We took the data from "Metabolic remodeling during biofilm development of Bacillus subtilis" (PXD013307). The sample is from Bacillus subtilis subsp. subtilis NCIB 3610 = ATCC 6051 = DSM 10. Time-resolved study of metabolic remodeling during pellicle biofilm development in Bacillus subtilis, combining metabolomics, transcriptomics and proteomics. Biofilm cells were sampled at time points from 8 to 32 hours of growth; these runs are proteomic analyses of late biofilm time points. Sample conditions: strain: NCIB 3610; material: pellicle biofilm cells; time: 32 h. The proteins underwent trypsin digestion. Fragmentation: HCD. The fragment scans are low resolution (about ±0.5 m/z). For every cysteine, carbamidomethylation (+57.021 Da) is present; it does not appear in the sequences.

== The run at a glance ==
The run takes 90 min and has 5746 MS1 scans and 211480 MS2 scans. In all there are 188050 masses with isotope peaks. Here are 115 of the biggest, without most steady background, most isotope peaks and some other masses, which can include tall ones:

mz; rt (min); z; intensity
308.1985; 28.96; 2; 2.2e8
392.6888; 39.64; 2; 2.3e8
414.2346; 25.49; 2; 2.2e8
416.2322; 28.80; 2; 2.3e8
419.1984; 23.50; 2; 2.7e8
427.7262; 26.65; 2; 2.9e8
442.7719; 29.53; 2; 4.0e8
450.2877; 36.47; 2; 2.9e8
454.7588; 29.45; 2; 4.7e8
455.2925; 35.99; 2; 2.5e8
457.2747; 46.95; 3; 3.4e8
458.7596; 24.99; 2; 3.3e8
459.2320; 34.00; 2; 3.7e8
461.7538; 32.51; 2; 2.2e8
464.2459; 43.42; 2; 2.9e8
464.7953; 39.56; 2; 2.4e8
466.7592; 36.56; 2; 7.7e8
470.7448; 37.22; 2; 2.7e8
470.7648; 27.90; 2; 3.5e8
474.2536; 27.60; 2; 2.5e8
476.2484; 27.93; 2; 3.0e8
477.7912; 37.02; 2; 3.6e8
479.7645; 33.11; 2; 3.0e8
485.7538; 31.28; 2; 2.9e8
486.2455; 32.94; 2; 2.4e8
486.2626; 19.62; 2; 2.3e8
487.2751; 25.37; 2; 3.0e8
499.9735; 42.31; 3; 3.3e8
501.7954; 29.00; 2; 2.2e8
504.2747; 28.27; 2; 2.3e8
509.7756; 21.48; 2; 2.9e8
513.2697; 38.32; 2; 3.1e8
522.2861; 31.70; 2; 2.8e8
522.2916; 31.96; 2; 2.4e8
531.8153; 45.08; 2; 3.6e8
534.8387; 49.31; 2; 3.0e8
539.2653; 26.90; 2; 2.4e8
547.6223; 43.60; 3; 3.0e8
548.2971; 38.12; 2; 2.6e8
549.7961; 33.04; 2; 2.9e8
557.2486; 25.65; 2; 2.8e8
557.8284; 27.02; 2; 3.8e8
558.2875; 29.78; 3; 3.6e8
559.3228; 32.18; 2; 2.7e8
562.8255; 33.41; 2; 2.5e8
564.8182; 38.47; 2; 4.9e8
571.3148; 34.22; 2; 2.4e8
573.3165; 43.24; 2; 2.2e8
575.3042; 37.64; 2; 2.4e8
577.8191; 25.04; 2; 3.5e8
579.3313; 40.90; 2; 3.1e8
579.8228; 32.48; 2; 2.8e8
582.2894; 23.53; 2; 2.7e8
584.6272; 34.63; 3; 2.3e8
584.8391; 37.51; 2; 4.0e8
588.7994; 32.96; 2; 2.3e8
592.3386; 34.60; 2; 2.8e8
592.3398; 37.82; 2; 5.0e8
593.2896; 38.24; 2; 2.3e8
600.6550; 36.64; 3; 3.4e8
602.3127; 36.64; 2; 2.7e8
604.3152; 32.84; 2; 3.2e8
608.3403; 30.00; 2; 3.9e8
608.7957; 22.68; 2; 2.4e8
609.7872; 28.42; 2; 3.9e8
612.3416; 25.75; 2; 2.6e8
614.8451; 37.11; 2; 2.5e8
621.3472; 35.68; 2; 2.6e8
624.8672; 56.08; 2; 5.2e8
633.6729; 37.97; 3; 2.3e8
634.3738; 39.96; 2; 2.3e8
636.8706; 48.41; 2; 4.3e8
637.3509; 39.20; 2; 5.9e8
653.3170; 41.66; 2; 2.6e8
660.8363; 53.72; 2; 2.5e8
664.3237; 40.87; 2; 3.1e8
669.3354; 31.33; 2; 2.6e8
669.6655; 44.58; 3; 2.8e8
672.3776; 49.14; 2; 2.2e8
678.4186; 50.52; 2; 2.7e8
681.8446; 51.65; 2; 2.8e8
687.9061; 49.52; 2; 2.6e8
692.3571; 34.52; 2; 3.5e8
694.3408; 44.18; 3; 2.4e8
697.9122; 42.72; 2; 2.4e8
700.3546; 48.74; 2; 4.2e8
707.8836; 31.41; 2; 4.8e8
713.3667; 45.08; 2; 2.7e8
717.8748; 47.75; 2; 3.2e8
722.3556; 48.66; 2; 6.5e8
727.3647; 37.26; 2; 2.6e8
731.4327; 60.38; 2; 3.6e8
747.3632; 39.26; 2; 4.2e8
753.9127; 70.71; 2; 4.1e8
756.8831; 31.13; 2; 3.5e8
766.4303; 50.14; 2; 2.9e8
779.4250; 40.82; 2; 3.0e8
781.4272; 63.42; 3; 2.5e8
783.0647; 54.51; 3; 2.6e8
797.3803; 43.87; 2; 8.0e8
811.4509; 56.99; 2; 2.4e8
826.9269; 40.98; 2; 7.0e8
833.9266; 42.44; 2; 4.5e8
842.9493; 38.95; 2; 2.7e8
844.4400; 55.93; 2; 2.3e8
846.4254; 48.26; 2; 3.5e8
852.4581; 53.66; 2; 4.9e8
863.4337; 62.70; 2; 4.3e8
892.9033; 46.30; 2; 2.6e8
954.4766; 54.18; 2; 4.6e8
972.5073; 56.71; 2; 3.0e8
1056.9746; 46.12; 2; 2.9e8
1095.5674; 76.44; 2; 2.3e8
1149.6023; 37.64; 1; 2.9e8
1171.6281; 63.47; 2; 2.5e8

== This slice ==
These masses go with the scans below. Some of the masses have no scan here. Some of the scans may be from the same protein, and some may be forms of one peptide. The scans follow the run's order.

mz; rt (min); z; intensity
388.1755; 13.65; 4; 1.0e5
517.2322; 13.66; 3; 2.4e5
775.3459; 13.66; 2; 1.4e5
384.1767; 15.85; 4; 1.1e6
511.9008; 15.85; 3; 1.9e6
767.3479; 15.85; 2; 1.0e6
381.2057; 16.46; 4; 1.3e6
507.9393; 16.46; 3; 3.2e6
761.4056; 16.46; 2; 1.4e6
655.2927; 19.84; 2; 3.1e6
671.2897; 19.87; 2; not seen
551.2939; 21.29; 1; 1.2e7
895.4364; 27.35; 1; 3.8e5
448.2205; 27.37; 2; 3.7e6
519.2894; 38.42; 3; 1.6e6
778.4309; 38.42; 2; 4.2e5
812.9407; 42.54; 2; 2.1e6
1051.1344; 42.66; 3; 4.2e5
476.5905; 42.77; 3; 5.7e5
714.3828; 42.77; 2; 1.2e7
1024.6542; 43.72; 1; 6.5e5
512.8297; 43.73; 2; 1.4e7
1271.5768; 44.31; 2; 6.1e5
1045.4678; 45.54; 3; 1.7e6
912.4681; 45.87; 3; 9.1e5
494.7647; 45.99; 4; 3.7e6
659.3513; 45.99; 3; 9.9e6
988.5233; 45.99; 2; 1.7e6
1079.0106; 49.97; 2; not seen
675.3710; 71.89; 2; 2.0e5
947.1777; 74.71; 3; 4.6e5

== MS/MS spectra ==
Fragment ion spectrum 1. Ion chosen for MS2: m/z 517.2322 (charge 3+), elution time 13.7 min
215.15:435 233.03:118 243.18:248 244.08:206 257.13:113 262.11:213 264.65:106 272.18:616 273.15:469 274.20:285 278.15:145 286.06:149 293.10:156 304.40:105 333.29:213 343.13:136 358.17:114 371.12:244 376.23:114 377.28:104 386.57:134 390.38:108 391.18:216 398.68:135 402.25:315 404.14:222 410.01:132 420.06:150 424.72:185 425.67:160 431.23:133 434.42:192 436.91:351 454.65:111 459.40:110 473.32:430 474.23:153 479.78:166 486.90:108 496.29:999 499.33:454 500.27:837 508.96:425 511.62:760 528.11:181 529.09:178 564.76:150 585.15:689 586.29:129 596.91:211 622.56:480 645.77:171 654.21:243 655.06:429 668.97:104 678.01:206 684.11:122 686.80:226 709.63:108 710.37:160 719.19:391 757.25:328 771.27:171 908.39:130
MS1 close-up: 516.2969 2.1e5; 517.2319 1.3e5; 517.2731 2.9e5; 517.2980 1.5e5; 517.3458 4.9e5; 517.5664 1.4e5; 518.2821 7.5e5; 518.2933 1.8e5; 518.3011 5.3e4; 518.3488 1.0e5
Best hit: IEDHM[Oxidation]HSVGHSER
Match confidence: 0.99
Source protein: Valine--tRNA ligase (valS, Q05873)
Identified fragments: 215.15 = a_2, 243.18 = b_2, 358.17 = b_3, 390.38 = b_6++, 391.18 = y_3, 436.91 = y_11+++, 454.65 = y_8++, 528.11 = y_4 or y_9++, 585.15 = y_5, 586.29 = y_5 13C, 596.91 = y_10++, 654.21 = y_11++, 719.19 = y_12++, 771.27 = y_7, 908.39 = y_8

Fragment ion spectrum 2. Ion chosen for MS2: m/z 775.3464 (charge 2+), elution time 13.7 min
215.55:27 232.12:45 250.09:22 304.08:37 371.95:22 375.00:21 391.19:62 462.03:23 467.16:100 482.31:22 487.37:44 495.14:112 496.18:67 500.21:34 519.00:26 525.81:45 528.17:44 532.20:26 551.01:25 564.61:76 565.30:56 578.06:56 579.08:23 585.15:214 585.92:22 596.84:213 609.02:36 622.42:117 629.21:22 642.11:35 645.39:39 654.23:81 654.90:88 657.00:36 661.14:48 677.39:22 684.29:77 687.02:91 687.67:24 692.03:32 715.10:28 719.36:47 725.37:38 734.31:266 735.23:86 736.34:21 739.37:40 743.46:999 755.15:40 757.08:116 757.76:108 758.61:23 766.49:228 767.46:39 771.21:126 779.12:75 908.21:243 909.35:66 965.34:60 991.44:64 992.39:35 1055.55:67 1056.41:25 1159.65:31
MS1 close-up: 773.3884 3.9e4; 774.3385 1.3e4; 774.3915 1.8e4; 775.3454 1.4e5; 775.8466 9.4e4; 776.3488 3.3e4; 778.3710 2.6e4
The same neutral mass as scan 1, in a different charge state and at about the same time. Recurring here: that scan's y_3, y_5, y_7, y_8, y_10++ and y_11++.
Best hit: IEDHM[Oxidation]HSVGHSER
Match confidence: 0.99
Source protein: Valine--tRNA ligase (valS, Q05873)
Identified fragments: 304.08 = y_2, 391.19 = y_3, 467.16 = a_4, 495.14 = b_4, 528.17 = y_4, 585.15 = y_5, 596.84 = y_10++, 642.11 = b_5, 654.23 = y_11++, 684.29 = y_6, 766.49 = precursor-H2O++, 771.21 = y_7, 779.12 = b_6, 908.21 = y_8, 909.35 = y_8 13C, 965.34 = b_8

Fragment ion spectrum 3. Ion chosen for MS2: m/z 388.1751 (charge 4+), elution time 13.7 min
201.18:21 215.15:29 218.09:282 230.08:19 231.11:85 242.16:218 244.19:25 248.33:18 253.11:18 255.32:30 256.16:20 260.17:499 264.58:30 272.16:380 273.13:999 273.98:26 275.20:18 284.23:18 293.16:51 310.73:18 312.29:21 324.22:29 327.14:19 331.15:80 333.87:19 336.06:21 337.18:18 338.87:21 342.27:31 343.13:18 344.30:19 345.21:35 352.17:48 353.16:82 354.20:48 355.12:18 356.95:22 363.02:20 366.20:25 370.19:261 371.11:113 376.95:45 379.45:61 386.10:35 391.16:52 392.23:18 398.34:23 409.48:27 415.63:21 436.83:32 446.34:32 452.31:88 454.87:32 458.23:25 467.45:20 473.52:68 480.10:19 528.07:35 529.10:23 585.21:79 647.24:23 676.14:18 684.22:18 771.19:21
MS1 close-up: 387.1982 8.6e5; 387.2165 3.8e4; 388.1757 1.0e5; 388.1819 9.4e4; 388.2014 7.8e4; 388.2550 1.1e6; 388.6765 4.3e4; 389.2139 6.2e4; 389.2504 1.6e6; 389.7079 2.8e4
Same neutral mass as scan 1, in a different charge state and at about the same time. The peaks in common include scan 1's y_3, y_5, y_7 and y_8++.
Best hit: IEDHM[Oxidation]HSVGHSER
Match confidence: 0.98
Source protein: Valine--tRNA ligase (valS, Q05873)
Identified fragments: 215.15 = a_2, 386.10 = y_7++, 391.16 = y_3, 392.23 = y_3 13C, 454.87 = y_8++, 585.21 = y_5, 771.19 = y_7

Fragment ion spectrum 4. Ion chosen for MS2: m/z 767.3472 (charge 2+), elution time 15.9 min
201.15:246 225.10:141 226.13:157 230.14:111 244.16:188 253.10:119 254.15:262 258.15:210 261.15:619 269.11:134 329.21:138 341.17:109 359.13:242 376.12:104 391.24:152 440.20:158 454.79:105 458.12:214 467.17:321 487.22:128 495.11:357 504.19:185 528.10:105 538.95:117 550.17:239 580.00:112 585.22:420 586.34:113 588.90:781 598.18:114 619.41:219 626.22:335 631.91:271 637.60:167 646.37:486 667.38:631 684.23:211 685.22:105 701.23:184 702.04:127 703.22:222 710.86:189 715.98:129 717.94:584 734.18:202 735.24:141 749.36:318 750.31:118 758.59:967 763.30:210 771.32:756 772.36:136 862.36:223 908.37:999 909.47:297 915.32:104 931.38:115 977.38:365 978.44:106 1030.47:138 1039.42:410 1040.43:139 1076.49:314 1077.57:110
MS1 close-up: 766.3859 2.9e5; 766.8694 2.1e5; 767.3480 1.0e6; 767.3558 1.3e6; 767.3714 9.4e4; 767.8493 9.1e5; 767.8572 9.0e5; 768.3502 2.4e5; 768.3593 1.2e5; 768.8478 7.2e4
Compared with scan 3, the neutral mass is about 15.99 Da lighter. Shared peaks include scan 3's y_3, y_5, y_7 and y_8++.
Best hit: IEDHMHSVGHSER
Match confidence: 0.99
Source protein: Valine--tRNA ligase (valS, Q05873)
Identified fragments: 225.10 = b_2-H2O, 391.24 = y_3, 454.79 = y_8++, 467.17 = a_4, 495.11 = b_4, 528.10 = y_4, 585.22 = y_5, 586.34 = y_5 13C, 588.90 = y_10++, 598.18 = a_5, 626.22 = b_5, 646.37 = y_11++, 684.23 = y_6, 685.22 = y_6 13C, 710.86 = y_12++, 758.59 = precursor-H2O++, 763.30 = b_6, 771.32 = y_7, 772.36 = y_7 13C, 908.37 = y_8, 909.47 = y_8 13C, 931.38 = b_8-H2O, 1039.42 = y_9, 1040.43 = y_9 13C

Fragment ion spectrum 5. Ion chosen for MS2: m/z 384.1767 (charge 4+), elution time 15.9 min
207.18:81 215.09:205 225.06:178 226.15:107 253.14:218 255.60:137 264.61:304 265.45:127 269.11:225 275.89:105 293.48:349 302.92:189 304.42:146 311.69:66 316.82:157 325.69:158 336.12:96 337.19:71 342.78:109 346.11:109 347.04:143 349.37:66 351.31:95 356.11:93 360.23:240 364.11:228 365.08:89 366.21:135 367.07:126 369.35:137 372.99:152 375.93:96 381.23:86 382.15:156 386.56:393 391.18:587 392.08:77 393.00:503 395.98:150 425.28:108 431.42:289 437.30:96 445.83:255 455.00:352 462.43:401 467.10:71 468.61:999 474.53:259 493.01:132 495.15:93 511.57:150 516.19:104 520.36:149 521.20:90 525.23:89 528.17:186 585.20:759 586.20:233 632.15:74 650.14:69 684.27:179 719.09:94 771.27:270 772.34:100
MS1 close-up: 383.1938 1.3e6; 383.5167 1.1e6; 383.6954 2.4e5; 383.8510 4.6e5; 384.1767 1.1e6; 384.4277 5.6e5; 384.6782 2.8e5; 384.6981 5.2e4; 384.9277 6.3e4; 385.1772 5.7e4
Same neutral mass as scan 4, at another charge and at about the same time. Recurring here: that scan's b_4, y_3, y_4, y_5, y_6, y_7 and y_8++.
Best hit: IEDHMHSVGHSER
Match confidence: 0.99
Source protein: Valine--tRNA ligase (valS, Q05873)
Identified fragments: 215.09 = a_2, 225.06 = b_2-H2O, 264.61 = y_4++, 342.78 = y_6++, 386.56 = y_7++, 391.18 = y_3, 392.08 = y_3 13C, 393.00 = y_10+++, 455.00 = y_8++, 495.15 = b_4, 520.36 = y_9++, 528.17 = y_4, 585.20 = y_5, 586.20 = y_5 13C, 684.27 = y_6, 771.27 = y_7, 772.34 = y_7 13C

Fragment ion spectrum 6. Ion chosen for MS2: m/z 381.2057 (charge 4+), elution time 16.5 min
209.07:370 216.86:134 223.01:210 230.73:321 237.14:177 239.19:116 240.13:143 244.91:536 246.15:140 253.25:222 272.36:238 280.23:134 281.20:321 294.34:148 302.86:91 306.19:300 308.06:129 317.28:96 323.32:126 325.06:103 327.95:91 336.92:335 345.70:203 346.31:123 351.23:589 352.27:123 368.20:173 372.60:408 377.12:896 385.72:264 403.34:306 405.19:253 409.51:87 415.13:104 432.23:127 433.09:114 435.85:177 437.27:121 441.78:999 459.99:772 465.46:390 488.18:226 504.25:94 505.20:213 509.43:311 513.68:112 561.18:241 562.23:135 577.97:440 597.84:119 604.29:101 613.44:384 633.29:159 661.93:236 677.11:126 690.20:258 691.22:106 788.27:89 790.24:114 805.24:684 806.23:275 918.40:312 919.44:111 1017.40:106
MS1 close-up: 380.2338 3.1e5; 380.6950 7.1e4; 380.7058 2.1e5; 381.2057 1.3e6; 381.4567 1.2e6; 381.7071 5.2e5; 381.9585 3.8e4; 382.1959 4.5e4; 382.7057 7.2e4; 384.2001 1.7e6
Best hit: KAPAHVIDEEREK
Match confidence: 0.99
Source protein: Valine--tRNA ligase (valS, Q05873)
Identified fragments: 253.25 = b_5++, 281.20 = y_4++, 302.86 = b_6++, 345.70 = y_5++, 368.20 = b_4, 385.72 = y_9+++, 403.34 = y_6++, 415.13 = y_3-NH3, 432.23 = y_3, 441.78 = y_11+++, 459.99 = y_7++, 465.46 = y_12+++, 488.18 = b_5-NH3, 505.20 = b_5, 509.43 = y_8++, 561.18 = y_4, 577.97 = y_9++, 604.29 = b_6, 613.44 = y_10++, 661.93 = y_11++, 690.20 = y_5, 691.22 = y_5 13C, 805.24 = y_6, 806.23 = y_6 13C, 918.40 = y_7, 919.44 = y_7 13C, 1017.40 = y_8

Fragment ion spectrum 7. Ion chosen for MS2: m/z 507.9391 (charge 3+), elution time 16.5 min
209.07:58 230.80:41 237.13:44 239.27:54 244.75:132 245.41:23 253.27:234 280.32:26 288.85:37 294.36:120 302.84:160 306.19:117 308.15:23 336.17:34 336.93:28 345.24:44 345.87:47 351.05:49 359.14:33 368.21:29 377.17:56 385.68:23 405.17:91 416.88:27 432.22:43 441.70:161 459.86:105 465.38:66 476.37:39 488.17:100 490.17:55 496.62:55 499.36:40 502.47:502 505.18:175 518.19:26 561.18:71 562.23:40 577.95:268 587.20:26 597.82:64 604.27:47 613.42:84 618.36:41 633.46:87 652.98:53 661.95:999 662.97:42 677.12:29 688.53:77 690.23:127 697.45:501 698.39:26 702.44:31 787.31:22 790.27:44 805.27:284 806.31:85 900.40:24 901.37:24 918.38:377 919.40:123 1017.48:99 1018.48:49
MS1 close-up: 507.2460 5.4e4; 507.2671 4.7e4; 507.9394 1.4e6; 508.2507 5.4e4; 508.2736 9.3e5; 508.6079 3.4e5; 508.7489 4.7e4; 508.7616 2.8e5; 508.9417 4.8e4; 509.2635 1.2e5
Same neutral mass as scan 6, in a different charge state and at about the same time. The peaks in common include that scan's y_6, y_7, y_7++, y_8, y_9++, y_10++, y_11++ and y_11+++.
Best hit: KAPAHVIDEEREK
Match confidence: 0.99
Source protein: Valine--tRNA ligase (valS, Q05873)
Identified fragments: 253.27 = b_5++, 302.84 = b_6++, 359.14 = b_7++, 368.21 = b_4, 432.22 = y_3, 441.70 = y_11+++, 459.86 = y_7++, 488.17 = b_5-NH3, 505.18 = b_5, 561.18 = y_4, 577.95 = y_9++, 587.20 = b_6-NH3, 604.27 = b_6, 613.42 = y_10++, 661.95 = y_11++, 690.23 = y_5, 697.45 = y_12++, 787.31 = y_6-H2O, 805.27 = y_6, 806.31 = y_6 13C, 900.40 = y_7-H2O, 918.38 = y_7, 919.40 = y_7 13C, 1017.48 = y_8, 1018.48 = y_8 13C

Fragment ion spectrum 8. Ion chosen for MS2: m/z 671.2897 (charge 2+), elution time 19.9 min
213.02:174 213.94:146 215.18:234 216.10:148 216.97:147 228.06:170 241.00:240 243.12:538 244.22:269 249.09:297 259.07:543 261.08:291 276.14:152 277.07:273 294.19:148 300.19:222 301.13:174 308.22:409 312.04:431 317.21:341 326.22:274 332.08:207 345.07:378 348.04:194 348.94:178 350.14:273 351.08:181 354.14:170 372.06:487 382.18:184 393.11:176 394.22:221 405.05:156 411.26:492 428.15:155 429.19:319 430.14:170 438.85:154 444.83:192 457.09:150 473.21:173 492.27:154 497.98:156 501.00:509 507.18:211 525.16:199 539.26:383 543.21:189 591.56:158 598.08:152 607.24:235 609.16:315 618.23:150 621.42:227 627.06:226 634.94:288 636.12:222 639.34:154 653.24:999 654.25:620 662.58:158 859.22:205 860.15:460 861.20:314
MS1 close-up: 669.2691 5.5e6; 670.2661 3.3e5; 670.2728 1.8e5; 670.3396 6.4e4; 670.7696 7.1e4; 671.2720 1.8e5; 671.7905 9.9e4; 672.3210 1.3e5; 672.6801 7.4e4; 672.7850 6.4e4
Best hit: M[Oxidation]ETNEQTM[Oxidation]PTK
Match confidence: 0.90
Source protein: Valine--tRNA ligase (valS, Q05873)
Identified fragments: 249.09 = a_2, 259.07 = b_2-H2O, 277.07 = b_2, 345.07 = y_3, 350.14 = a_3, 492.27 = y_4 or b_4, 621.42 = b_5, 662.58 = precursor-H2O++

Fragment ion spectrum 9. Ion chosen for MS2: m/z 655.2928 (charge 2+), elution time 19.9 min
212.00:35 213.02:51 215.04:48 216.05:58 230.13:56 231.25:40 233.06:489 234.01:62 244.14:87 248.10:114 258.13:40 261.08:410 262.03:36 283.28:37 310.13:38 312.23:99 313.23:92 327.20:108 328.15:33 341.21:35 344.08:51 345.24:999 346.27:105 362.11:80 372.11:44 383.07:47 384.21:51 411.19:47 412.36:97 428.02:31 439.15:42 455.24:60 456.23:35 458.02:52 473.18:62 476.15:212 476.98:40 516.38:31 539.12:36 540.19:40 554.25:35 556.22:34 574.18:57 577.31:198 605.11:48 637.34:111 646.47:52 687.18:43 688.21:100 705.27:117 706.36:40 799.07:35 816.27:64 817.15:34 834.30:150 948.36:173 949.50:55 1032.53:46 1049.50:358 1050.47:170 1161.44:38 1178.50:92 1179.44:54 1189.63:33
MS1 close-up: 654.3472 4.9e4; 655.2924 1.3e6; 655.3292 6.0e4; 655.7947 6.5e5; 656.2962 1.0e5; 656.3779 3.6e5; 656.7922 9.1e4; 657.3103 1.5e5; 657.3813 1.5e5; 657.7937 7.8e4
Best hit: METNEQTMPTK
Match confidence: 0.99
Source protein: Valine--tRNA ligase (valS, Q05873)
Identified fragments: 230.13 = y_2-H2O, 233.06 = a_2, 248.10 = y_2, 261.08 = b_2, 327.20 = y_3-H2O, 344.08 = b_3-H2O, 345.24 = y_3, 362.11 = b_3, 476.15 = b_4 or y_4, 577.31 = y_5, 605.11 = b_5, 688.21 = y_6-NH3, 705.27 = y_6, 706.36 = y_6 13C, 834.30 = b_7 or y_7, 948.36 = y_8 or b_8-NH3, 1032.53 = y_9-NH3, 1049.50 = y_9, 1050.47 = y_9 13C, 1161.44 = y_10-NH3, 1178.50 = y_10, 1179.44 = y_10 13C

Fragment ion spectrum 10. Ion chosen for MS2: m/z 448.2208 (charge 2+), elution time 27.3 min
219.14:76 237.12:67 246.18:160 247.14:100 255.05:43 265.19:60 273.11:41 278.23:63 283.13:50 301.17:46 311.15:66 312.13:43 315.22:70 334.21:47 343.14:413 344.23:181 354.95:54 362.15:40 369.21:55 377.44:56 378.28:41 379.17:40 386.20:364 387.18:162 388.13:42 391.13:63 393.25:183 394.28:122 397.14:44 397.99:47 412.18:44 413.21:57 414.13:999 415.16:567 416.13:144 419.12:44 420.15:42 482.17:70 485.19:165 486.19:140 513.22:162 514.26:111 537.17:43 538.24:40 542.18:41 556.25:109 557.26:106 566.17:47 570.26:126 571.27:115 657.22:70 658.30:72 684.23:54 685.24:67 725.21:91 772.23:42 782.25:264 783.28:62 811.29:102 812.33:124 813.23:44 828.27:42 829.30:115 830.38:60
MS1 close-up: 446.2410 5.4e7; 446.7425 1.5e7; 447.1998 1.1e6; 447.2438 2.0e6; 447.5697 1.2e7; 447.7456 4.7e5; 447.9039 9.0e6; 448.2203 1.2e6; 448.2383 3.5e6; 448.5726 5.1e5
Best hit: LGNEGFMK
Match confidence: 0.95
Source protein: Valine--tRNA ligase (valS, Q05873)
Identified fragments: 278.23 = y_2, 397.14 = b_4-NH3, 414.13 = b_4, 482.17 = y_4, 725.21 = y_6, 782.25 = y_7, 783.28 = y_7 13C

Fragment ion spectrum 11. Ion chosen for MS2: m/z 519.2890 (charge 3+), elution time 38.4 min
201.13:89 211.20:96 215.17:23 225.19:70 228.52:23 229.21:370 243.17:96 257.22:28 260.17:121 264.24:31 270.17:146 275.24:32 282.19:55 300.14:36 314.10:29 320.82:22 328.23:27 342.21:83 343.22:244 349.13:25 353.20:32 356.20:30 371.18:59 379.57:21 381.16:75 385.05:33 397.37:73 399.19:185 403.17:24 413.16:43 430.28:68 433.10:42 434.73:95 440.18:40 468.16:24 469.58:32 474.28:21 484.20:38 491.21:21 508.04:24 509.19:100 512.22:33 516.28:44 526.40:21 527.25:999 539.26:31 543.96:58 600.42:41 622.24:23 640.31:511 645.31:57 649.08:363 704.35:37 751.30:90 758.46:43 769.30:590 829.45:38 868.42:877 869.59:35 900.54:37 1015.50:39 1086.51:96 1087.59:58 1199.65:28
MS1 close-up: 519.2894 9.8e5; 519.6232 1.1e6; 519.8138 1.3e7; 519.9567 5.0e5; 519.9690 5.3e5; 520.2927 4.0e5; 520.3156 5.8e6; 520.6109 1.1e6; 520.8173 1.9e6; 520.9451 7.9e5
Best hit: MQPLADAAIELQKK
Match confidence: 0.99
Source protein: Valine--tRNA ligase (valS, Q05873)
Identified fragments: 243.17 = b_2-NH3, 257.22 = y_2-H2O, 260.17 = b_2, 275.24 = y_2, 403.17 = y_3, 516.28 = y_4, 543.96 = y_10++, 600.42 = y_11++, 645.31 = y_5, 649.08 = y_12++, 758.46 = y_6, 829.45 = y_7, 900.54 = y_8, 1015.50 = y_9, 1086.51 = y_10, 1087.59 = y_10 13C, 1199.65 = y_11

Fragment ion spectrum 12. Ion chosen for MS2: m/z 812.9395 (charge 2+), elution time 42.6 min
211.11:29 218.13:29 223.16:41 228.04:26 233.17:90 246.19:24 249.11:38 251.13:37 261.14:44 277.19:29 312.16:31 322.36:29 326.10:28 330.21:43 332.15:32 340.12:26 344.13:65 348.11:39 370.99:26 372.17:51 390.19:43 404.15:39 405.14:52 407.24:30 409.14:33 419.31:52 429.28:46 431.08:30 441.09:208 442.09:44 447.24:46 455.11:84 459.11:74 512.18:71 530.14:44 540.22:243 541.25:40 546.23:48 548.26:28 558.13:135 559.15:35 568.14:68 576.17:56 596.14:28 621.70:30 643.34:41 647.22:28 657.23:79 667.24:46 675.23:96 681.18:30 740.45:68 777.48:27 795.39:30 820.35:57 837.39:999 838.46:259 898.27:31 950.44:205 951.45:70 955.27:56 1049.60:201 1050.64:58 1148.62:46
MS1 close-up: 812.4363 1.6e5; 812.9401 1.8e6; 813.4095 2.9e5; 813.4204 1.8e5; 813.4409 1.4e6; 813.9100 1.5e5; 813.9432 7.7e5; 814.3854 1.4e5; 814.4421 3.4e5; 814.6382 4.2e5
Best hit: EPYSVVIPPPNVTGR
Match confidence: 0.98
Source protein: Valine--tRNA ligase (valS, Q05873)
Identified fragments: 372.17 = b_3-H2O, 390.19 = b_3, 459.11 = b_4-H2O, 546.23 = y_5, 548.26 = a_5, 558.13 = b_5-H2O, 559.15 = b_5-H2O 13C, 576.17 = b_5, 643.34 = y_6, 647.22 = a_6, 657.23 = b_6-H2O, 675.23 = b_6, 820.35 = y_8-NH3, 837.39 = y_8, 838.46 = y_8 13C, 950.44 = y_9, 951.45 = y_9 13C, 1049.60 = y_10, 1050.64 = y_10 13C, 1148.62 = y_11

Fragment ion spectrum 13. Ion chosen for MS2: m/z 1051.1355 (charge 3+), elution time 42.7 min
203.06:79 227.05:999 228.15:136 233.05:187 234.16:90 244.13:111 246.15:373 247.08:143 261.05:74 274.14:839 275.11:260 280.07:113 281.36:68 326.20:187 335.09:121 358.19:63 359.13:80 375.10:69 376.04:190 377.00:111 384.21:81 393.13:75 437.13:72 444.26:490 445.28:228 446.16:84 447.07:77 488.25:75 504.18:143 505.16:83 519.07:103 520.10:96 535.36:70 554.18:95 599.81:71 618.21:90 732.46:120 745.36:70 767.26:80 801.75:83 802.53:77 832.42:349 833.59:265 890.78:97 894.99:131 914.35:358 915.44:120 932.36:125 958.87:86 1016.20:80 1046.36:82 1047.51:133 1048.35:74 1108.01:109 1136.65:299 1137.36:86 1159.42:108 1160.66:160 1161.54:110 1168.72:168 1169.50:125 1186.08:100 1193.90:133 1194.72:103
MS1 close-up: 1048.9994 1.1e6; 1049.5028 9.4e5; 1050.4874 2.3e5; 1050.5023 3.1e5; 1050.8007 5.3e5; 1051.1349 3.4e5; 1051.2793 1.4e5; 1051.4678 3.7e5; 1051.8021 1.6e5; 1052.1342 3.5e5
Best hit: ILVMNEDGTM[Oxidation]NENALQYQGMDRFECR as its M+1 isotope
Match confidence: 0.60
Also possible: ILVM[Oxidation]NEDGTMNENALQYQGMDRFECR as its M+1 isotope (0.25); something unlisted (0.15)
Source protein: Valine--tRNA ligase (valS, Q05873)
Identified fragments (first sequence): 227.05 = b_2, 326.20 = b_3, 335.09 = y_2, 384.21 = y_5++, 554.18 = b_5-NH3, 599.81 = y_9++, 745.36 = y_11++, 767.26 = y_5, 958.87 = y_15++, 1016.20 = y_16++, 1168.72 = y_19++

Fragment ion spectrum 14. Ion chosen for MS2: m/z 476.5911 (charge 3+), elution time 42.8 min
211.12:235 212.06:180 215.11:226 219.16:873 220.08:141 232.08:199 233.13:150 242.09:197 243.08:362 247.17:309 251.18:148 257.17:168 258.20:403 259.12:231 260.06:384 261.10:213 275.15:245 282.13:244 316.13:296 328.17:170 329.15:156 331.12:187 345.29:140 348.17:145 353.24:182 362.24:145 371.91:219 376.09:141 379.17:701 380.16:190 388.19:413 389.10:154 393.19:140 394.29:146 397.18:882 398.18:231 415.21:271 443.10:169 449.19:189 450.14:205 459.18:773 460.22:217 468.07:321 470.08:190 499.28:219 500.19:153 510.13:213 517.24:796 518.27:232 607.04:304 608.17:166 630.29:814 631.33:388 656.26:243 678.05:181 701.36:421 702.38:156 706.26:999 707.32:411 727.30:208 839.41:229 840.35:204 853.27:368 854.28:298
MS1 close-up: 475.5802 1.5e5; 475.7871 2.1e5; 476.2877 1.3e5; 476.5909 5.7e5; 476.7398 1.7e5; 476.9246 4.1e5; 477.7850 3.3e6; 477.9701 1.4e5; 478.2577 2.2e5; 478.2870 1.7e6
Relative to scan 11, this peptide measures about 128.09 Da lighter. Recurring here: that scan's b_2. Moved by the same mass: that scan's y_3 to 275.15 (y_2 here), y_4 to 388.19 (y_3 here), y_5 to 517.24 (y_4 here), y_6 to 630.29 (y_5 here), y_7 to 701.36 (y_6 here).
Best hit: MQPLADAAIELQK
Match confidence: 0.99
Source protein: Valine--tRNA ligase (valS, Q05873)
Identified fragments: 232.08 = a_2, 260.06 = b_2, 275.15 = y_2, 388.19 = y_3, 389.10 = y_3 13C, 499.28 = y_4-H2O, 517.24 = y_4, 518.27 = y_4 13C, 630.29 = y_5, 631.33 = y_5 13C, 656.26 = b_6, 701.36 = y_6, 702.38 = y_6 13C, 727.30 = b_7

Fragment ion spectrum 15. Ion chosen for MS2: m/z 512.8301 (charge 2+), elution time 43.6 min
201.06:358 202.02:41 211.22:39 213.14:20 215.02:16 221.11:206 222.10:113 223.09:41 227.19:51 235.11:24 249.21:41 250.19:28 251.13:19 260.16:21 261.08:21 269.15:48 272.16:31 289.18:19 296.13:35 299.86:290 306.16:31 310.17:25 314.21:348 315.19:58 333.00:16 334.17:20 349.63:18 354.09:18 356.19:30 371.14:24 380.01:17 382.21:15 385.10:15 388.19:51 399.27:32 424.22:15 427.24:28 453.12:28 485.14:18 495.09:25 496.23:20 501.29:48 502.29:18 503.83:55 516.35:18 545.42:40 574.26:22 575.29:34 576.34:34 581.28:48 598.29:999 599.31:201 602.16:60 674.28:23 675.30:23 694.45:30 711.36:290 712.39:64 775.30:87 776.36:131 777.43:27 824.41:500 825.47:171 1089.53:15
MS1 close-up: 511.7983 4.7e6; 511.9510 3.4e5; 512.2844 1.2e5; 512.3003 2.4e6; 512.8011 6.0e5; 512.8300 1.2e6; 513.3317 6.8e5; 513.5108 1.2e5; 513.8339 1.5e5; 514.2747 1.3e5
Best hit: TVILPIVNR
Match confidence: 0.99
Source protein: Valine--tRNA ligase (valS, Q05873)
Identified fragments: 201.06 = b_2, 272.16 = y_2-NH3, 289.18 = y_2, 296.13 = b_3-H2O, 299.86 = y_5++, 314.21 = b_3, 356.19 = y_6++, 371.14 = y_3-NH3, 388.19 = y_3, 399.27 = a_4, 427.24 = b_4, 501.29 = y_4, 502.29 = y_4 13C, 503.83 = precursor-H2O++, 581.28 = y_5-NH3, 598.29 = y_5, 599.31 = y_5 13C, 694.45 = y_6-NH3, 711.36 = y_6, 712.39 = y_6 13C, 824.41 = y_7, 825.47 = y_7 13C

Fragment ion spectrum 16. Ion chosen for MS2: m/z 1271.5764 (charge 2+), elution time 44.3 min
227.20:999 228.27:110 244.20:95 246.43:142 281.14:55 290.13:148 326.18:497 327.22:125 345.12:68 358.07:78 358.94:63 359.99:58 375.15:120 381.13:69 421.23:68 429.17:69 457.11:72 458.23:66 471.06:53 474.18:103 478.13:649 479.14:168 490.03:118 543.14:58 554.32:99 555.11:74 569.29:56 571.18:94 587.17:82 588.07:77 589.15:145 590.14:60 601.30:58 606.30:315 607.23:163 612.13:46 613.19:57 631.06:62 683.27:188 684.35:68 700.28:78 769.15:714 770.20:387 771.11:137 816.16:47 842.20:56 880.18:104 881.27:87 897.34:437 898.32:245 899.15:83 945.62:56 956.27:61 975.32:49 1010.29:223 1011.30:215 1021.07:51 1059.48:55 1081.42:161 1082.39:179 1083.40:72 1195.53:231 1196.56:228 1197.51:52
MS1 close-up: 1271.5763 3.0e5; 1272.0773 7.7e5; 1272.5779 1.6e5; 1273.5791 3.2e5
Best hit: ILVMNEDGTMNENALQYQGMDR
Match confidence: 0.99
Source protein: Valine--tRNA ligase (valS, Q05873)
Identified fragments: 227.20 = b_2, 290.13 = y_2, 326.18 = b_3, 421.23 = y_3, 429.17 = a_4, 457.11 = b_4, 478.13 = y_4, 479.14 = y_4 13C, 554.32 = b_5-NH3, 571.18 = b_5, 589.15 = y_5-NH3, 590.14 = y_5-NH3 13C, 606.30 = y_5, 607.23 = y_5 13C, 683.27 = b_6-NH3, 684.35 = b_6-NH3 13C, 700.28 = b_6, 769.15 = y_6, 770.20 = y_6 13C, 897.34 = y_7, 898.32 = y_7 13C, 956.27 = b_9-NH3, 1010.29 = y_8, 1081.42 = y_9, 1195.53 = y_10

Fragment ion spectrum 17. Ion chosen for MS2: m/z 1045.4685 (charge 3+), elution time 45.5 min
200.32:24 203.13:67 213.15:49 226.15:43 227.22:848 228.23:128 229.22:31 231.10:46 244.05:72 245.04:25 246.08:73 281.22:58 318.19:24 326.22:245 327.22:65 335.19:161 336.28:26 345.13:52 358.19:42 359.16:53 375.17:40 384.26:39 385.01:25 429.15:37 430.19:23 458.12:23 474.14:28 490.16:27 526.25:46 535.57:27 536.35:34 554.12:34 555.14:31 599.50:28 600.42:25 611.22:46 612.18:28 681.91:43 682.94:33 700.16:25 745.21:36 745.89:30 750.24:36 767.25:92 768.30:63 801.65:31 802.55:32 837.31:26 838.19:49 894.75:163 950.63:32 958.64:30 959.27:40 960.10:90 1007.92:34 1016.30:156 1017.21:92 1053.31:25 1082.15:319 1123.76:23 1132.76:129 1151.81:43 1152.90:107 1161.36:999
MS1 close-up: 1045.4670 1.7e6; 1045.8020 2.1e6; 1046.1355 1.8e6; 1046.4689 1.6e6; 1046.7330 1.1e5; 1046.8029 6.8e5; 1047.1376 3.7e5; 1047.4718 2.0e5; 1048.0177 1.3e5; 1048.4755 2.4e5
Best hit: ILVMNEDGTMNENALQYQGMDRFECR
Match confidence: 0.99
Source protein: Valine--tRNA ligase (valS, Q05873)
Identified fragments: 227.22 = b_2, 326.22 = b_3, 335.19 = y_2, 611.22 = y_4, 767.25 = y_5, 894.75 = y_14++, 960.10 = b_17-H2O++, 1016.30 = y_16++

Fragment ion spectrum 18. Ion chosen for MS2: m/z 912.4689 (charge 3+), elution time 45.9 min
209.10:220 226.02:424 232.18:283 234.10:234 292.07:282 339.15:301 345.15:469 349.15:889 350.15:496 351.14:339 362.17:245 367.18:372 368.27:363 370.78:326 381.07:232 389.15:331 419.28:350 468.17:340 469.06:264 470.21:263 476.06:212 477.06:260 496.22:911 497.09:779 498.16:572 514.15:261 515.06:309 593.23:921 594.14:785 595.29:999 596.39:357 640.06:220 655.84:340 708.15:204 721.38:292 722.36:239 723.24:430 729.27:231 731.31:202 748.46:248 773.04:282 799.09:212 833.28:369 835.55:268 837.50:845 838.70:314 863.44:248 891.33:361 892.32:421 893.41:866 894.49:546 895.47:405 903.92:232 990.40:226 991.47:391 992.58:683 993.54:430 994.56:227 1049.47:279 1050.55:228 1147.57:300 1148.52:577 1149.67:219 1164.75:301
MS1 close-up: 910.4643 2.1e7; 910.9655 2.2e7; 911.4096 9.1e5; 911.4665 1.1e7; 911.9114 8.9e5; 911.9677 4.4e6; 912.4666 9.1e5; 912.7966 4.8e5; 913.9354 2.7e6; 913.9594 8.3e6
Best hit: FFEAGSDQTKEPYSVVIPPPNVTGR
Match confidence: 0.90
Source protein: Valine--tRNA ligase (valS, Q05873)
Identified fragments: 232.18 = y_2, 476.06 = y_9++, 748.46 = y_14++, 837.50 = y_8, 838.70 = y_8 13C, 863.44 = y_24+++, 893.41 = b_16++, 991.47 = y_18++, 1049.47 = y_10 or y_19++, 1147.57 = y_22-H2O++, 1148.52 = y_11, 1149.67 = y_11 13C

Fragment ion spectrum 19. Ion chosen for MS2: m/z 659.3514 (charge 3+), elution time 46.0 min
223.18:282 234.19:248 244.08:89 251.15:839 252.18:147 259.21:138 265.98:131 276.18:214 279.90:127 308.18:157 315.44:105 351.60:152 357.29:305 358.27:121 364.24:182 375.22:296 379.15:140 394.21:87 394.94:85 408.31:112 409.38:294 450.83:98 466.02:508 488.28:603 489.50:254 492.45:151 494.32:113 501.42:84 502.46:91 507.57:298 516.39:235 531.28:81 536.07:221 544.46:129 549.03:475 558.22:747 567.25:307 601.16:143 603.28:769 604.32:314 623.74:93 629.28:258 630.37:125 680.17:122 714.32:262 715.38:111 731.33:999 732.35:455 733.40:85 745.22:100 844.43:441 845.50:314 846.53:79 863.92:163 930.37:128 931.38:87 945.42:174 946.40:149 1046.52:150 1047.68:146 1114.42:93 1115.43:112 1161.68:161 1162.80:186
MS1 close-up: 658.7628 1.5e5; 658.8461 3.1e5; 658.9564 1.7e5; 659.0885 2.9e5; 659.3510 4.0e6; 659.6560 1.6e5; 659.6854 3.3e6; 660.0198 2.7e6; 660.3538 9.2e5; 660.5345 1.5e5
Best hit: LHLGHAWDTTLQDIVTR
Match confidence: 0.99
Source protein: Valine--tRNA ligase (valS, Q05873)
Identified fragments: 223.18 = a_2, 251.15 = b_2, 276.18 = y_2, 279.90 = b_5++, 364.24 = b_3, 375.22 = y_3, 408.31 = b_7++, 466.02 = b_8++, 488.28 = y_4, 516.39 = b_9++, 558.22 = b_5, 567.25 = b_10++, 603.28 = y_5, 604.32 = y_5 13C, 623.74 = b_11++, 629.28 = b_6, 630.37 = b_6 13C, 714.32 = y_6-NH3, 715.38 = y_6-NH3 13C, 731.33 = y_6, 732.35 = y_6 13C, 844.43 = y_7, 863.92 = y_15++, 930.37 = b_8, 931.38 = b_8 13C, 945.42 = y_8, 1046.52 = y_9, 1161.68 = y_10

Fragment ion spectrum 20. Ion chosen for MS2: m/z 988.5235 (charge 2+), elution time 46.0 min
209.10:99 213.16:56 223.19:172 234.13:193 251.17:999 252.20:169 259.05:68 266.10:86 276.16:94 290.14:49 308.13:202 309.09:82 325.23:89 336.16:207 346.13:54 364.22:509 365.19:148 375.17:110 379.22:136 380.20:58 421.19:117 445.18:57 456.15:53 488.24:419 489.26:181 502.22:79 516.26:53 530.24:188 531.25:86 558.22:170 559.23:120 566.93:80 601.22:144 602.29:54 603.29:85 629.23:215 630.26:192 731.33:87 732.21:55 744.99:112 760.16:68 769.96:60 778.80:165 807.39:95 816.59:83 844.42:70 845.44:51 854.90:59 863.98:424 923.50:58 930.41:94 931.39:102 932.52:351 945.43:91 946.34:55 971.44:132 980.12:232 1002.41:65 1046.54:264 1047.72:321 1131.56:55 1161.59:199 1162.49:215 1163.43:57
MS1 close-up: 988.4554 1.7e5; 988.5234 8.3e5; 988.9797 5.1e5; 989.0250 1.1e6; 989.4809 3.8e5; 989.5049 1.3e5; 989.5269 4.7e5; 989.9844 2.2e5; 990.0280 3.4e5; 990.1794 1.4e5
The same neutral mass as scan 19, at another charge and at about the same time. Shared peaks include scan 19's y_3, y_4, y_5, y_6, y_7, y_8, y_9 and y_10.
Best hit: LHLGHAWDTTLQDIVTR
Match confidence: 0.99
Source protein: Valine--tRNA ligase (valS, Q05873)
Identified fragments: 223.19 = a_2, 234.13 = b_2-NH3, 251.17 = b_2, 259.05 = y_2-NH3, 276.16 = y_2, 336.16 = a_3, 346.13 = b_3-H2O, 364.22 = b_3, 365.19 = b_3 13C, 375.17 = y_3, 421.19 = b_4, 488.24 = y_4, 489.26 = y_4 13C, 516.26 = b_9++, 530.24 = a_5, 558.22 = b_5, 601.22 = a_6, 603.29 = y_5, 629.23 = b_6, 731.33 = y_6, 744.99 = b_13++, 844.42 = y_7, 930.41 = b_8, 945.43 = y_8, 946.34 = y_8 13C, 1046.54 = y_9, 1161.59 = y_10

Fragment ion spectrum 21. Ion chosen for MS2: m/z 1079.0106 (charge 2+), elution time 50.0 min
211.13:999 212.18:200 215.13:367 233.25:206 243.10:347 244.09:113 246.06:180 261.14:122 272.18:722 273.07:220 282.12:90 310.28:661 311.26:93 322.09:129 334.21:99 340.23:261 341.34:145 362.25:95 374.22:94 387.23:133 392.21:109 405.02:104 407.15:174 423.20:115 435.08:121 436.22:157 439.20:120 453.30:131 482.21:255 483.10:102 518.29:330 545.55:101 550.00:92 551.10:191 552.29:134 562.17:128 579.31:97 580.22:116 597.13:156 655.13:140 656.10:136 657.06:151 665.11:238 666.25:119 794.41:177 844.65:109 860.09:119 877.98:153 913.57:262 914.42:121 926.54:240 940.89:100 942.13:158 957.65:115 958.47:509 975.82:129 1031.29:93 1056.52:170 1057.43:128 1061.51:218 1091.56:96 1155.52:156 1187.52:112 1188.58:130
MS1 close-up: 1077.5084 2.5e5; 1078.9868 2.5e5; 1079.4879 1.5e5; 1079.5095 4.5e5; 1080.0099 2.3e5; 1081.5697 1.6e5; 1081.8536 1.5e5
Best hit: EIPIVGDDYVDM[Oxidation]EFGSGAVK
Match confidence: 0.99
Source protein: Valine--tRNA ligase (valS, Q05873)
Identified fragments: 215.13 = a_2, 243.10 = b_2, 246.06 = y_2, 322.09 = b_3-H2O, 340.23 = b_3, 374.22 = y_4, 453.30 = b_4, 518.29 = y_6, 552.29 = b_5, 794.41 = y_8, 1056.52 = y_10, 1057.43 = y_10 13C, 1155.52 = y_11, 1188.58 = a_11

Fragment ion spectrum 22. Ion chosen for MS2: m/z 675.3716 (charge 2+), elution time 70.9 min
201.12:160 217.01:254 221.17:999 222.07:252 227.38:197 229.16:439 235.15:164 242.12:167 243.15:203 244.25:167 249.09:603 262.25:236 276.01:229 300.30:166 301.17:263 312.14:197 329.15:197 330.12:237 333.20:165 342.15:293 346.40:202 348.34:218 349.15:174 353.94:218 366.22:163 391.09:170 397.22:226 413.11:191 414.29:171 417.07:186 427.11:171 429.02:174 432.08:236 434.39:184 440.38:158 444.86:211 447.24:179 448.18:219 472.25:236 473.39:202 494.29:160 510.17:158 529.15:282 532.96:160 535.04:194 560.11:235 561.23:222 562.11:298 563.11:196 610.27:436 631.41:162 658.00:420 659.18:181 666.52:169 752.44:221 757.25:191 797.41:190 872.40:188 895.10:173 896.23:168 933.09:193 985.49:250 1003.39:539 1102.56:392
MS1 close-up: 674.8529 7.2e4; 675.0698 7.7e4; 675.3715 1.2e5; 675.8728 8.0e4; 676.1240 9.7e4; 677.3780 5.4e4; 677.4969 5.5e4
Best hit: not identified

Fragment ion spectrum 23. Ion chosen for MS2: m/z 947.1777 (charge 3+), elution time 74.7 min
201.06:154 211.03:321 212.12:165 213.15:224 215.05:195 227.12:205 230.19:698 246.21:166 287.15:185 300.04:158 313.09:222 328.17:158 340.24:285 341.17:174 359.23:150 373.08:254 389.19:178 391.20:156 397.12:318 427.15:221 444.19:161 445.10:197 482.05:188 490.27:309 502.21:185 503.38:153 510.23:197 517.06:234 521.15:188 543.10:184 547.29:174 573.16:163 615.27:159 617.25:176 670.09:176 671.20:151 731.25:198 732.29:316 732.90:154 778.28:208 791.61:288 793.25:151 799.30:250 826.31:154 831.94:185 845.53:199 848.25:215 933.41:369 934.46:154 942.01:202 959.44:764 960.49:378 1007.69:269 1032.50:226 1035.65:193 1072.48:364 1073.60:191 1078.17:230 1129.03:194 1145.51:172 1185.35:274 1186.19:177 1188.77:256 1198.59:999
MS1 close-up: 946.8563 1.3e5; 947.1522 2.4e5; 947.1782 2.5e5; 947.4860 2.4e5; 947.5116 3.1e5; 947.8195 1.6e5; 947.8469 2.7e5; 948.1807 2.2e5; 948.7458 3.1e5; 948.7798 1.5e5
Best hit: AM[Oxidation]TAVVSGAEVILPLEGLINIDEEIAR
Match confidence: 0.99
Source protein: Valine--tRNA ligase (valS, Q05873)
Identified fragments: 201.06 = b_2-H2O, 246.21 = y_2, 359.23 = y_3, 373.08 = b_4-H2O, 391.20 = b_4, 490.27 = b_5, 617.25 = y_5, 732.29 = y_6, 791.61 = y_14++, 799.30 = b_16++, 845.53 = y_7, 848.25 = y_15++, 933.41 = b_10, 934.46 = b_10 13C, 959.44 = y_8, 960.49 = y_8 13C, 1032.50 = b_11, 1072.48 = y_9, 1073.60 = y_9 13C, 1145.51 = b_12

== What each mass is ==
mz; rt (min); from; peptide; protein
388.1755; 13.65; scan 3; IEDHM[Oxidation]HSVGHSER; valS
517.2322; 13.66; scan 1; IEDHM[Oxidation]HSVGHSER; valS
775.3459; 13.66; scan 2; IEDHM[Oxidation]HSVGHSER; valS
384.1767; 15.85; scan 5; IEDHMHSVGHSER; valS
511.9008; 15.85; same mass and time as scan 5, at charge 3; IEDHMHSVGHSER; valS
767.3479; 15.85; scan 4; IEDHMHSVGHSER; valS
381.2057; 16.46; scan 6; KAPAHVIDEEREK; valS
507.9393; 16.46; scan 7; KAPAHVIDEEREK; valS
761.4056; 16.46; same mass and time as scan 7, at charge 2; KAPAHVIDEEREK; valS
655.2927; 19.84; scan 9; METNEQTMPTK; valS
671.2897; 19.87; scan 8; M[Oxidation]ETNEQTM[Oxidation]PTK; valS
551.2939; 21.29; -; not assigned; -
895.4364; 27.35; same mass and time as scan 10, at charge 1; LGNEGFMK; valS
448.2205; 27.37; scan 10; LGNEGFMK; valS
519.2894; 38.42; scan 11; MQPLADAAIELQKK; valS
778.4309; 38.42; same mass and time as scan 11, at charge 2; MQPLADAAIELQKK; valS
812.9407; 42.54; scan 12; EPYSVVIPPPNVTGR; valS
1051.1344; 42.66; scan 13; ILVMNEDGTM[Oxidation]NENALQYQGMDRFECR as its M+1 isotope (site uncertain); valS
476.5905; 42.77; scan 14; MQPLADAAIELQK; valS
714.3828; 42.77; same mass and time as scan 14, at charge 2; MQPLADAAIELQK; valS
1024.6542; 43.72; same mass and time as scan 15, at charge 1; TVILPIVNR; valS
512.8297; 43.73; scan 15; TVILPIVNR; valS
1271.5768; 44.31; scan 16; ILVMNEDGTMNENALQYQGMDR; valS
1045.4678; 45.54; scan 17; ILVMNEDGTMNENALQYQGMDRFECR; valS
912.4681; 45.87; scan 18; FFEAGSDQTKEPYSVVIPPPNVTGR; valS
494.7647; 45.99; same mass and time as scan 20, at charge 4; LHLGHAWDTTLQDIVTR; valS
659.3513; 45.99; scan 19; LHLGHAWDTTLQDIVTR; valS
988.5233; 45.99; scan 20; LHLGHAWDTTLQDIVTR; valS
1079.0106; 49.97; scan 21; EIPIVGDDYVDM[Oxidation]EFGSGAVK; valS
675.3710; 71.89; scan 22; not assigned; -
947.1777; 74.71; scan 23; AM[Oxidation]TAVVSGAEVILPLEGLINIDEEIAR; valS

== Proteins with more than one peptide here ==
- Scans 1, 2, 3, 4, 5, 6, 7, 8, 9, 10, 11, 12, 13, 14, 15, 16, 17, 18, 19, 20, 21 and 23: 14 peptides of Valine--tRNA ligase (valS, Q05873). These scans cover residues 1-11, 30-71, 249-277, 298-323, 339-351, 368-381, 795-821 and 840-860 of its 880 residues.